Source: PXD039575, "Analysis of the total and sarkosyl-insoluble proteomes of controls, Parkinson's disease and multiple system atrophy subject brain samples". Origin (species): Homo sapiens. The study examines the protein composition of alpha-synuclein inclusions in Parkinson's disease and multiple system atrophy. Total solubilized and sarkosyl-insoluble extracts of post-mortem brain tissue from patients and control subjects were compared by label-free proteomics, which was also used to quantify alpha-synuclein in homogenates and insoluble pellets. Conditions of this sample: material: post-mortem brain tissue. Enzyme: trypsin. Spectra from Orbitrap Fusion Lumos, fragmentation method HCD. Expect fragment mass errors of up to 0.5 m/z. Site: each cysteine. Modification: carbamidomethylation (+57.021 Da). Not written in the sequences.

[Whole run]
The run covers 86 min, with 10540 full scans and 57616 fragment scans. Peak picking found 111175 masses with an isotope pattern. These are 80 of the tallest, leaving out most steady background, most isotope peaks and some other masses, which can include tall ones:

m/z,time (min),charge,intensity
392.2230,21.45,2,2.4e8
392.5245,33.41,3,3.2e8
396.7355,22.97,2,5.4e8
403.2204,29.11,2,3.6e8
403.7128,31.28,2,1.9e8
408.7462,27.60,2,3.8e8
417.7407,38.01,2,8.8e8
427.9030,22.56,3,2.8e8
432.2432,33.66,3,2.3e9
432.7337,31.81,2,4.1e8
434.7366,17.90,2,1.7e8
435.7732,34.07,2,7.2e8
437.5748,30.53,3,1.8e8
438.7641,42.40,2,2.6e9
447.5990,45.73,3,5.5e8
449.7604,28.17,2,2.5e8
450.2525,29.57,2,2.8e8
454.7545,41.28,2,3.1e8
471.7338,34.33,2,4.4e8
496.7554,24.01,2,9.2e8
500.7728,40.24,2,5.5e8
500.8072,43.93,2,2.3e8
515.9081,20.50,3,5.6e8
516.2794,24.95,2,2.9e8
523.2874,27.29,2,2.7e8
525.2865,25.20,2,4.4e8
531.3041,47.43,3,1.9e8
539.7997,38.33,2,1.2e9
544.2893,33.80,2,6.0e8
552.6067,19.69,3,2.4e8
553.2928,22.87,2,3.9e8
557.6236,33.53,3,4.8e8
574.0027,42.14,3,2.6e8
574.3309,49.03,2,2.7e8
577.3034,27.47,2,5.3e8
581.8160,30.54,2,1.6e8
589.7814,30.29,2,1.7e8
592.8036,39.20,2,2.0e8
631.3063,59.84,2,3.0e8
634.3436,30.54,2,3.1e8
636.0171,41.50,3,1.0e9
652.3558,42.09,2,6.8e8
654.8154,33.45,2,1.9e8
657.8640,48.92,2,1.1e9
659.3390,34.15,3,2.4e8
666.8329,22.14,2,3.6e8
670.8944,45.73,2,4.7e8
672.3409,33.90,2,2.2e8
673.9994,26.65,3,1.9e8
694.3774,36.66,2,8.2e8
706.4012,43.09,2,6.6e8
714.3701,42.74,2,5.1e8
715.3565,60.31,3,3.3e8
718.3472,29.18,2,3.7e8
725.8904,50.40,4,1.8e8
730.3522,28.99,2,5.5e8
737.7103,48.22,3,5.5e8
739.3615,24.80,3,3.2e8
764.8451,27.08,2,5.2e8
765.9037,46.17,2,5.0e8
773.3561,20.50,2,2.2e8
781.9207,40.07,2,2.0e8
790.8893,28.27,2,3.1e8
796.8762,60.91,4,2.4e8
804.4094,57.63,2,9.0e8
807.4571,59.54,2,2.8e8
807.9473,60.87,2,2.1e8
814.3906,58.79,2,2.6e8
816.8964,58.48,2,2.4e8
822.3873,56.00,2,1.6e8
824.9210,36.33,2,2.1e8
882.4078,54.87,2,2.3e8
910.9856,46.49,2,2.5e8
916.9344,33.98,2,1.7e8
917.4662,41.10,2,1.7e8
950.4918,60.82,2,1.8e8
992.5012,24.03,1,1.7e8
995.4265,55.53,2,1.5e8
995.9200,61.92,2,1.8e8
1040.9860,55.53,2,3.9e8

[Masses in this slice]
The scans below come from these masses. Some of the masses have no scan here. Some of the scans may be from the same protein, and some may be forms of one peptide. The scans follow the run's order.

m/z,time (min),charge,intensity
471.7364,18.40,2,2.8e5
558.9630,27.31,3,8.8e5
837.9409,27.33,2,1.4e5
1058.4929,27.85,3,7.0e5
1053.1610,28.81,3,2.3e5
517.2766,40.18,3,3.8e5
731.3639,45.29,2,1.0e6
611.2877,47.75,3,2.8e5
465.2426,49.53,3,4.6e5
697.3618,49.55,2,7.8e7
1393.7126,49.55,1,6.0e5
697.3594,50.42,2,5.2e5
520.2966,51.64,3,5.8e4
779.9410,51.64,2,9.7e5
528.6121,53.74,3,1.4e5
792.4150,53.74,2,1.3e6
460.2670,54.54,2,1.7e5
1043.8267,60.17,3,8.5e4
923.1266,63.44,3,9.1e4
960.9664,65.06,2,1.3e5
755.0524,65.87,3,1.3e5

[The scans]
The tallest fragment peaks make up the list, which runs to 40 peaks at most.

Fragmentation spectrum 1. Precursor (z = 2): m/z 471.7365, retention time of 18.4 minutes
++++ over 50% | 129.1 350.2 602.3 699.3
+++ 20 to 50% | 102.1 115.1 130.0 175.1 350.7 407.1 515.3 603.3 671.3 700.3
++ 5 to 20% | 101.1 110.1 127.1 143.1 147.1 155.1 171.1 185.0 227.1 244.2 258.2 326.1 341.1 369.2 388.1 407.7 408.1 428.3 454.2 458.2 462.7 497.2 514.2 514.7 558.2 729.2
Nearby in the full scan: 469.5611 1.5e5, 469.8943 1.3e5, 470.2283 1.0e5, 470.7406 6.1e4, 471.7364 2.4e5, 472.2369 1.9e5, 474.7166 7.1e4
Suggested sequence: GGEPSSGPVR
Estimated confidence: very high, 99%
Also possible: none
Assigned peaks:
- 115.1: b2
- 175.1: y1
- 244.2: b3
- 258.2: y5++
- 341.1: b4
- 350.2: y7++
- 428.3: y4
- 462.7: precursor-H2O++
- 497.2: b6-H2O
- 515.3: y5
- 602.3: y6
- 603.3: y6 13C
- 699.3: y7
- 700.3: y7 13C

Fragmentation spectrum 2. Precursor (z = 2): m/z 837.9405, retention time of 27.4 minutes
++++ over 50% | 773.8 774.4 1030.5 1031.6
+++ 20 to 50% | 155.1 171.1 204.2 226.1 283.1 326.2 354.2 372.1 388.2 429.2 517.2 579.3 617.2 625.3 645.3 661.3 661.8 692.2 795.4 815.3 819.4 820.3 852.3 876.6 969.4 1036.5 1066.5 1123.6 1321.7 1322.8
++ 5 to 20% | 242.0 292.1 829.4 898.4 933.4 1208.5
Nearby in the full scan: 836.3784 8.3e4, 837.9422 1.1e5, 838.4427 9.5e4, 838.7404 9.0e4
Suggested sequence: GAPGAPGHPGPPGPVGPAGK
Estimated confidence: very high, 99%
Also possible: none
Assigned peaks:
- 204.2: y2
- 226.1: b3
- 283.1: b4
- 326.2: a5
- 354.2: b5
- 372.1: y4
- 429.2: y5
- 617.2: a8
- 625.3: y7
- 645.3: b8
- 661.3: y15++
- 774.4: y18++
- 876.6: y10
- 933.4: y11
- 1030.5: y12
- 1031.6: y12 13C
- 1321.7: y15
- 1322.8: y15 13C

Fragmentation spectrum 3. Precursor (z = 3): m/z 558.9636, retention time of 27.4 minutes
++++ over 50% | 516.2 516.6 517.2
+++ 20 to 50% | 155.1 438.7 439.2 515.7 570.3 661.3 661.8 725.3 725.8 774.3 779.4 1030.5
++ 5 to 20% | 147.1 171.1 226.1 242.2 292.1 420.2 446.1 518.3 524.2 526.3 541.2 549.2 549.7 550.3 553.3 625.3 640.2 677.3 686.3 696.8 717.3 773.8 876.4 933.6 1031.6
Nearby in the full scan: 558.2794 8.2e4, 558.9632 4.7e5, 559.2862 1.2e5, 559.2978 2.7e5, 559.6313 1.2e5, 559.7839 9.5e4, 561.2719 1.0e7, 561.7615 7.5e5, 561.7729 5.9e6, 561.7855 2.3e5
Same neutral mass as scan 2, at another charge and at about the same time. Shared peaks include that scan's b3, y7, y10, y11, y12, y15++ and y18++.
Suggested sequence: GAPGAPGHPGPPGPVGPAGK
Estimated confidence: very high, 99%
Also possible: none
Assigned peaks:
- 147.1: y1
- 226.1: b3
- 438.7: y10++
- 516.2: y12++
- 553.3: precursor-H2O+++
- 625.3: y7
- 661.3: y15++
- 696.8: y16++
- 725.3: y17++
- 774.3: y18++
- 779.4: y9
- 876.4: y10
- 933.6: y11
- 1030.5: y12
- 1031.6: y12 13C

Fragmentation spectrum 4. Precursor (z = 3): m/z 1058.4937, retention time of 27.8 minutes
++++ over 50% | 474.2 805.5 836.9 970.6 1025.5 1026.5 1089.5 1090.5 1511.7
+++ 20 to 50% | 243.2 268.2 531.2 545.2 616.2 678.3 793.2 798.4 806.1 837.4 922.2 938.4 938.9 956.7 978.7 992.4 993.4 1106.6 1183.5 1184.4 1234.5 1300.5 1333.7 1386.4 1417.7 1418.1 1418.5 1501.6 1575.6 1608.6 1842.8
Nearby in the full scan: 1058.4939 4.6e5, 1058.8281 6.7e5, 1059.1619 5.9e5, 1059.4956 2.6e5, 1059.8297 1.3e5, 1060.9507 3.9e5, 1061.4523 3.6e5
Suggested sequence: GGAGPP[Oxidation]GPEGGKGAAGPP[Oxidation]GP[Oxidation]P[Oxidation]GAAGTP[Oxidation]GLQGM[Oxidation]P[Oxidation]GER
Estimated confidence: very low, 30%
Also possible: none
Assigned peaks:
- 243.2: b4
- 474.2: y4
- 545.2: y10++
- 678.3: y6
- 793.2: b10
- 836.9: y17++
- 922.2: y19++
- 970.6: y20++
- 992.4: b25++
- 1025.5: y22-H2O++
- 1089.5: y10
- 1090.5: y10 13C
- 1106.6: b14
- 1234.5: b16
- 1300.5: y13-H2O
- 1418.1: y31++
- 1501.6: b19
- 1842.8: y19

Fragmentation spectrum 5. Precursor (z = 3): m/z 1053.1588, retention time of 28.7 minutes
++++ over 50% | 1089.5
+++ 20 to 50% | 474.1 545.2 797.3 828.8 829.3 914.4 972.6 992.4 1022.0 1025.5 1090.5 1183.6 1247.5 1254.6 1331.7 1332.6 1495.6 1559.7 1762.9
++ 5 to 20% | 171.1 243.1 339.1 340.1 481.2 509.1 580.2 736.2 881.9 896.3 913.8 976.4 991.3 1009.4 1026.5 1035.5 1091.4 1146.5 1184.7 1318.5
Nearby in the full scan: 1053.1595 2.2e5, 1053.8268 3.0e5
Suggested sequence: GGAGPP[Oxidation]GPEGGKGAAGPP[Oxidation]GPP[Oxidation]GAAGTP[Oxidation]GLQGM[Oxidation]P[Oxidation]GER
Estimated confidence: very low, 30%
Also possible: GGAGPPGP[Oxidation]EGGKGAAGPP[Oxidation]GPP[Oxidation]GAAGTP[Oxidation]GLQGM[Oxidation]P[Oxidation]GER [very low, 5%]
Assigned peaks, assuming the first:
- 243.1: b4
- 340.1: b5
- 474.1: y4
- 736.2: b9
- 828.8: y17++
- 914.4: y19++
- 972.6: y32+++
- 976.4: y9
- 1035.5: b13
- 1089.5: y10
- 1247.5: y12
- 1318.5: y13
- 1331.7: b17
- 1332.6: b17 13C
- 1559.7: y16

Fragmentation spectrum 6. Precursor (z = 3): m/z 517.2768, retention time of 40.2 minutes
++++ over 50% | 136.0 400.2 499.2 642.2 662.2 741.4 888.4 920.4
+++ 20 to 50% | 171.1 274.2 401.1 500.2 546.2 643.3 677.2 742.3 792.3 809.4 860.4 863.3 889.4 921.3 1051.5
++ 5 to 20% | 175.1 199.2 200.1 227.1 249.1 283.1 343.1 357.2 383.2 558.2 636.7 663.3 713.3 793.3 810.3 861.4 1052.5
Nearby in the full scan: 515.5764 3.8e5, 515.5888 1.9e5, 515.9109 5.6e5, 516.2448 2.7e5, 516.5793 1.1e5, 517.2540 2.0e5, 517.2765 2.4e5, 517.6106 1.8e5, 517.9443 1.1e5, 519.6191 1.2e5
Suggested sequence: RELGGEVFYVGPAR
Estimated confidence: very high, 99%
Also possible: none
Assigned peaks:
- 136.0: Imm-Y
- 175.1: y1
- 343.1: y3
- 383.2: y4-NH3
- 400.2: y4
- 401.1: y4 13C
- 499.2: y5
- 500.2: y5 13C
- 642.2: b6
- 643.3: b6 13C
- 662.2: y6
- 663.3: y6 13C
- 741.4: b7
- 742.3: b7 13C
- 809.4: y7
- 810.3: y7 13C
- 888.4: b8
- 889.4: b8 13C
- 1051.5: b9
- 1052.5: b9 13C

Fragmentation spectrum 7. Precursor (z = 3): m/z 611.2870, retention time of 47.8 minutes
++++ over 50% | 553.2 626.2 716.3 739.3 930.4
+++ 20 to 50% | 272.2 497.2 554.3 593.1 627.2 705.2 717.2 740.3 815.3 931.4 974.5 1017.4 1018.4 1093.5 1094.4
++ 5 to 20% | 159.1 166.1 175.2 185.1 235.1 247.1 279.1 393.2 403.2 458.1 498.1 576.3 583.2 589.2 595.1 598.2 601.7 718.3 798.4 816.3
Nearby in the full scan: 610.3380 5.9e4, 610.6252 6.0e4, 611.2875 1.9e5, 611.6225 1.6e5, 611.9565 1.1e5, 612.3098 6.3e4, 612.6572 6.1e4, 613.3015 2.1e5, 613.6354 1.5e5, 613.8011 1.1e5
Suggested sequence: RN[Deamidated]PQELYDVYCFAR
Estimated confidence: high, 95%
Also possible: none
Assigned peaks:
- 175.2: y1
- 185.1: b3++
- 272.2: b2
- 393.2: y3
- 497.2: b4
- 553.2: y4
- 554.3: y4 13C
- 626.2: b5
- 627.2: b5 13C
- 716.3: y5
- 717.2: y5 13C
- 739.3: b6
- 740.3: b6 13C
- 798.4: y6-NH3
- 815.3: y6
- 816.3: y6 13C
- 930.4: y7
- 931.4: y7 13C
- 1017.4: b8
- 1018.4: b8 13C
- 1093.5: y8
- 1094.4: y8 13C

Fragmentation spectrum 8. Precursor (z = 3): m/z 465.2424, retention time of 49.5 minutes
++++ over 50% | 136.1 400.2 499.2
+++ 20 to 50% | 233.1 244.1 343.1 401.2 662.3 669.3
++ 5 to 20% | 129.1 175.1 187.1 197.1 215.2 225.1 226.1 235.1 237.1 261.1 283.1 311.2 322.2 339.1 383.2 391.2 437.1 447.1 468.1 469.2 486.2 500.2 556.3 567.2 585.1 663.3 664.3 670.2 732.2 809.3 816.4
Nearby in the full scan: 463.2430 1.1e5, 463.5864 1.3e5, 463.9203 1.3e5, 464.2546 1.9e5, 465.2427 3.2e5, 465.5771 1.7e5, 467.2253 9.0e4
Compared with scan 6, the neutral mass is about 156.10 Da lighter. The peaks in common include that scan's y1, y3, y4, y5, y6 and y7. Moved by the same mass: scan 6's b6 to 486.2 (b5 here), b7 to 585.1 (b6 here), b8 to 732.2 (b7 here).
Suggested sequence: ELGGEVFYVGPAR
Estimated confidence: very high, 99%
Also possible: none
Assigned peaks:
- 136.1: Imm-Y
- 175.1: y1
- 215.2: a2
- 225.1: b2-H2O
- 283.1: b3-NH3
- 339.1: b4-H2O
- 343.1: y3
- 383.2: y4-NH3
- 400.2: y4
- 401.2: y4 13C
- 468.1: b5-H2O
- 486.2: b5
- 499.2: y5
- 500.2: y5 13C
- 567.2: b6-H2O or y11-H2O++
- 585.1: b6
- 662.3: y6
- 663.3: y6 13C
- 732.2: b7
- 809.3: y7

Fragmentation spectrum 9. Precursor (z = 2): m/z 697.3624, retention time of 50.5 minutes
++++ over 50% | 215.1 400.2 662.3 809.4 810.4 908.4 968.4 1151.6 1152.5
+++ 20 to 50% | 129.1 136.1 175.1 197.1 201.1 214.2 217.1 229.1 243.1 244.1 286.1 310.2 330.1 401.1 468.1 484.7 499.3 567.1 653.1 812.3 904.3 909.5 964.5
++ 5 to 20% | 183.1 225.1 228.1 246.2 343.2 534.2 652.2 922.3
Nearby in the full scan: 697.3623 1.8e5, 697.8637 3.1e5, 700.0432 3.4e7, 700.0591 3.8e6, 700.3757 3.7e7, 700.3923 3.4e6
The same neutral mass as scan 8, at another charge. Recurring here: scan 8's y1, y3, y4, y5, y6 and y7.
Suggested sequence: ELGGEVFYVGPAR
Estimated confidence: very high, 99%
Also possible: none
Assigned peaks:
- 136.1: Imm-Y
- 175.1: y1
- 215.1: a2
- 225.1: b2-H2O
- 228.1: y2-H2O
- 229.1: y2-NH3
- 243.1: b2
- 246.2: y2
- 343.2: y3
- 400.2: y4
- 401.1: y4 13C
- 468.1: b5-H2O
- 499.3: y5
- 567.1: b6-H2O
- 662.3: y6
- 809.4: y7
- 810.4: y7 13C
- 908.4: y8
- 909.5: y8 13C
- 1151.6: y11

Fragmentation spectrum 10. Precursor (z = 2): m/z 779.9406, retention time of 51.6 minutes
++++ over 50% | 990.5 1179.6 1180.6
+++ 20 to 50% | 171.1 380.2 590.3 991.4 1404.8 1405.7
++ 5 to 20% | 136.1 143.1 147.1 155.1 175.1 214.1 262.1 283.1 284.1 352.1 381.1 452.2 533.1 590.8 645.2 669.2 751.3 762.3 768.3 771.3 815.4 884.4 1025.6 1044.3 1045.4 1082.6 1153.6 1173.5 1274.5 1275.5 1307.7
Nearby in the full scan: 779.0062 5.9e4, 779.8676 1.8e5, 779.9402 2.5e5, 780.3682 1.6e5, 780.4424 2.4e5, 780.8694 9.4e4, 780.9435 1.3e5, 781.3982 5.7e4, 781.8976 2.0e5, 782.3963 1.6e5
Suggested sequence: GPPGAPGPLGIAGITGAR
Estimated confidence: very high, 99%
Also possible: none
Assigned peaks:
- 155.1: b2
- 175.1: y1
- 352.1: a5
- 380.2: b5
- 381.1: b5 13C
- 590.3: y13++
- 645.2: y7
- 751.3: y17++
- 815.4: y9
- 1025.6: y11
- 1082.6: y12
- 1179.6: y13
- 1180.6: y13 13C
- 1307.7: y15
- 1404.8: y16
- 1405.7: y16 13C

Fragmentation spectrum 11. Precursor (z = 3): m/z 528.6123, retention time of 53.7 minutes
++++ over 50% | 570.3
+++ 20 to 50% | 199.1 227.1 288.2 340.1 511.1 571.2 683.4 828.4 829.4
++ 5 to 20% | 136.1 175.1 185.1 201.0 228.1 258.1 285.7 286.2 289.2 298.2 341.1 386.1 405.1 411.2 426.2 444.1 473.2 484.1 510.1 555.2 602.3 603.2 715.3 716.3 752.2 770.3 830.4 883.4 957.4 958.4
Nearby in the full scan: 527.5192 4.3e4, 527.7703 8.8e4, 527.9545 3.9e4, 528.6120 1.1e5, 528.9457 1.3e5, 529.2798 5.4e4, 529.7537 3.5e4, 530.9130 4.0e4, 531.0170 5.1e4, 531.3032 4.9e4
Suggested sequence: EWQEQSIIPNLAR
Estimated confidence: very high, 99%
Also possible: none
Assigned peaks:
- 175.1: y1
- 285.7: y5++
- 288.2: a2
- 298.2: b2-H2O
- 426.2: b3-H2O
- 444.1: b3
- 473.2: y4
- 555.2: b4-H2O
- 570.3: y5
- 571.2: y5 13C
- 683.4: y6
- 770.3: b6-H2O

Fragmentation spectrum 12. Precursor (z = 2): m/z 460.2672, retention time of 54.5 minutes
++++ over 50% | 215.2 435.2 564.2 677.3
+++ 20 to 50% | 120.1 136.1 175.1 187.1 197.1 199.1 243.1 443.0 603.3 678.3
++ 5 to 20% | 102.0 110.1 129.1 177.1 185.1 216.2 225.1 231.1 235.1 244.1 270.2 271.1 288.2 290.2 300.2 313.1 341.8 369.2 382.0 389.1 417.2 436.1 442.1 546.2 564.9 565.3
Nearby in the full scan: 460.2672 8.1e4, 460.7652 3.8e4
Suggested sequence: ELLEFLR
Estimated confidence: very high, 99%
Also possible: none
Assigned peaks:
- 102.0: a1
- 120.1: Imm-F
- 175.1: y1
- 215.2: a2
- 225.1: b2-H2O
- 243.1: b2
- 270.2: y2-H2O
- 271.1: y2-NH3
- 288.2: y2
- 417.2: y3-H2O
- 435.2: y3
- 436.1: y3 13C
- 546.2: y4-H2O
- 564.2: y4
- 677.3: y5
- 678.3: y5 13C

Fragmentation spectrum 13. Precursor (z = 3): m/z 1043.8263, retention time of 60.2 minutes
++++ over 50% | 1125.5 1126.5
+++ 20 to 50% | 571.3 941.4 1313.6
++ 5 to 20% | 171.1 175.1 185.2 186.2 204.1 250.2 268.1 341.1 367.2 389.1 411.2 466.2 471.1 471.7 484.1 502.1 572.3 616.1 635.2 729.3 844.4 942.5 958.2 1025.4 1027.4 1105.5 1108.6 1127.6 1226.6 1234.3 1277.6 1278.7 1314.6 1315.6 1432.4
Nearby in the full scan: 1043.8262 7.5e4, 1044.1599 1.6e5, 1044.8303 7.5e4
Suggested sequence: DPSSNDIN[Deamidated]GGM[Oxidation]EPTPSTVSTPSPSADLLGLR
Estimated confidence: moderate, 75%
Also possible: none
Assigned peaks:
- 175.1: y1
- 484.1: b5-NH3
- 571.3: y5
- 572.3: y5 13C
- 616.1: b6
- 729.3: b7
- 844.4: y8
- 941.4: y9
- 942.5: y9 13C
- 958.2: b10
- 1125.5: y11
- 1126.5: y11 13C
- 1226.6: y12
- 1234.3: b12
- 1313.6: y13
- 1314.6: y13 13C
- 1432.4: b14

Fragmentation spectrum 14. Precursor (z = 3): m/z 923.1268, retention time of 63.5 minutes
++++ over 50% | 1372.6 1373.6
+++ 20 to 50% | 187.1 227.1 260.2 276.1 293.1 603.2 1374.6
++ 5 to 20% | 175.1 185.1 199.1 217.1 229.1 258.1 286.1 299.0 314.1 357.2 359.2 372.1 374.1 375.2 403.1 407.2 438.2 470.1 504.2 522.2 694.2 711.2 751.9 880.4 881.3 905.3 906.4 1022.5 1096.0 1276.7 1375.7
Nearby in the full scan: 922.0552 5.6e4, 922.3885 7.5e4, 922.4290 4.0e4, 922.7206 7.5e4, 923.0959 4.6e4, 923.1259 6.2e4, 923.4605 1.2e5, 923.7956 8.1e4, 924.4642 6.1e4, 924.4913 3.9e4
Suggested sequence: EGVYELAVFQMKPGGPALWGDAFER
Estimated confidence: high, 90%
Also possible: none
Assigned peaks:
- 175.1: y1
- 187.1: b2
- 258.1: a3
- 286.1: b3
- 504.2: y4-H2O
- 522.2: y4
- 694.2: y6
- 880.4: y7 or y16++
- 1096.0: y20++
- 1372.6: y13
- 1373.6: y13 13C

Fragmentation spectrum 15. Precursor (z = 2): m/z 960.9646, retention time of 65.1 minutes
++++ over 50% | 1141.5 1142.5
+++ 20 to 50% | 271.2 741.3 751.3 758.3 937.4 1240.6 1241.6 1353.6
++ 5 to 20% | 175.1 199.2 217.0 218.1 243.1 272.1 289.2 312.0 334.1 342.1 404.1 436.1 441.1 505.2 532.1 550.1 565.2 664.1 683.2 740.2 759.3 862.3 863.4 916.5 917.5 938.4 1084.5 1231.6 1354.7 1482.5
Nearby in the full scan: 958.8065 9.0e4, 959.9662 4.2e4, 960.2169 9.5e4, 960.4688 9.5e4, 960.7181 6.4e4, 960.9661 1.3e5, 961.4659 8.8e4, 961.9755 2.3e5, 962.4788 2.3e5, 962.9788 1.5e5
Suggested sequence: TSYSELVGFWSVEFGGR
Estimated confidence: very high, 99%
Also possible: none
Assigned peaks:
- 175.1: y1
- 271.2: y3-H2O
- 289.2: y3
- 334.1: b3-H2O
- 436.1: y4
- 550.1: b5-H2O
- 565.2: y5
- 751.3: y7
- 937.4: y8
- 938.4: y8 13C
- 1084.5: y9
- 1141.5: y10
- 1142.5: y10 13C
- 1240.6: y11
- 1241.6: y11 13C
- 1353.6: y12
- 1354.7: y12 13C

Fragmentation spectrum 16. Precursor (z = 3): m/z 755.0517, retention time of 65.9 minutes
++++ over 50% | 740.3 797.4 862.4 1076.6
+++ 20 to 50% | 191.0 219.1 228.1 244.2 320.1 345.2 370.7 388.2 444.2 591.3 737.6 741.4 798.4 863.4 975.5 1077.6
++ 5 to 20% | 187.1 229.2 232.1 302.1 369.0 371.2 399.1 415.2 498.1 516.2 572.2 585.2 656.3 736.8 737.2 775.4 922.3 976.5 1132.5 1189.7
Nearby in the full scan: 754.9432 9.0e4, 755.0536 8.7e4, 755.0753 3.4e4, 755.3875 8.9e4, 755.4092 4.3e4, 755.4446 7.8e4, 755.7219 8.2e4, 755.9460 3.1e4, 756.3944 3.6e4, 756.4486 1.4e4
Suggested sequence: LGADSQFSDFLDGLGPAQLVGR
Estimated confidence: low, 60%
Also possible: none
Assigned peaks:
- 232.1: y2
- 370.7: y7++
- 399.1: y8++
- 444.2: y4 or b5
- 572.2: y5 or b6
- 591.3: b11++
- 740.3: y7
- 741.4: y7 13C
- 797.4: y8
- 798.4: y8 13C

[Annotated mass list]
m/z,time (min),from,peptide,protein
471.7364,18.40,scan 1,GGEPSSGPVR,CRLF1
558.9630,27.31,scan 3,GAPGAPGHPGPPGPVGPAGK,COL3A1
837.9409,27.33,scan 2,GAPGAPGHPGPPGPVGPAGK,COL3A1
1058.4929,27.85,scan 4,GGAGPP[Oxidation]GPEGGKGAAGPP[Oxidation]GP[Oxidation]P[Oxidation]GAAGTP[Oxidation]GLQGM[Oxidation]P[Oxidation]GER (only a guess),"COL3A1, if the peptide is right"
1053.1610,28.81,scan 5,GGAGPP[Oxidation]GPEGGKGAAGPP[Oxidation]GPP[Oxidation]GAAGTP[Oxidation]GLQGM[Oxidation]P[Oxidation]GER (only a guess),"COL3A1, if the peptide is right"
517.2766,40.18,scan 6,RELGGEVFYVGPAR,NCAN
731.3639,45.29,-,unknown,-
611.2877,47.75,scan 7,RN[Deamidated]PQELYDVYCFAR,NCAN
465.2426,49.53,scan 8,ELGGEVFYVGPAR,NCAN
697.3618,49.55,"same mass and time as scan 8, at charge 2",ELGGEVFYVGPAR,NCAN
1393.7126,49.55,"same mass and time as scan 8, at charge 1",ELGGEVFYVGPAR,NCAN
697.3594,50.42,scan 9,ELGGEVFYVGPAR,NCAN
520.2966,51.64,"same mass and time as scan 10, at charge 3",GPPGAPGPLGIAGITGAR,COL3A1
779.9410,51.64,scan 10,GPPGAPGPLGIAGITGAR,COL3A1
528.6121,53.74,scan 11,EWQEQSIIPNLAR,NIPSNAP3B
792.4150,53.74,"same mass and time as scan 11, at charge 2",EWQEQSIIPNLAR,NIPSNAP3B
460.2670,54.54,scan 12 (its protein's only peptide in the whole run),ELLEFLR,SNX22 (rests on one peptide)
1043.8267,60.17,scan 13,DPSSNDIN[Deamidated]GGM[Oxidation]EPTPSTVSTPSPSADLLGLR (uncertain),"AP2A1, if the peptide is right"
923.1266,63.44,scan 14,EGVYELAVFQMKPGGPALWGDAFER,NIPSNAP3B
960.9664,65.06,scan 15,TSYSELVGFWSVEFGGR,NIPSNAP3B
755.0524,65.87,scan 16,LGADSQFSDFLDGLGPAQLVGR (uncertain),"RIMS1, if the peptide is right"

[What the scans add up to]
- Scans 2, 3 and 10: 2 peptides of Collagen alpha-1(III) chain (COL3A1, P02461). These scans cover residues 939-956 and 1041-1060 of its 1466 residues. Scans 4 and 5 may belong here too.
- Scans 6, 7, 8 and 9: 3 peptides of Neurocan core protein (NCAN, O14594). These scans cover residues 243-269 of its 1321 residues.
- Scans 11, 14 and 15: 3 peptides of Protein NipSnap homolog 3B (NIPSNAP3B, Q9BS92). These scans cover residues 64-80, 108-120 and 143-167 of its 247 residues.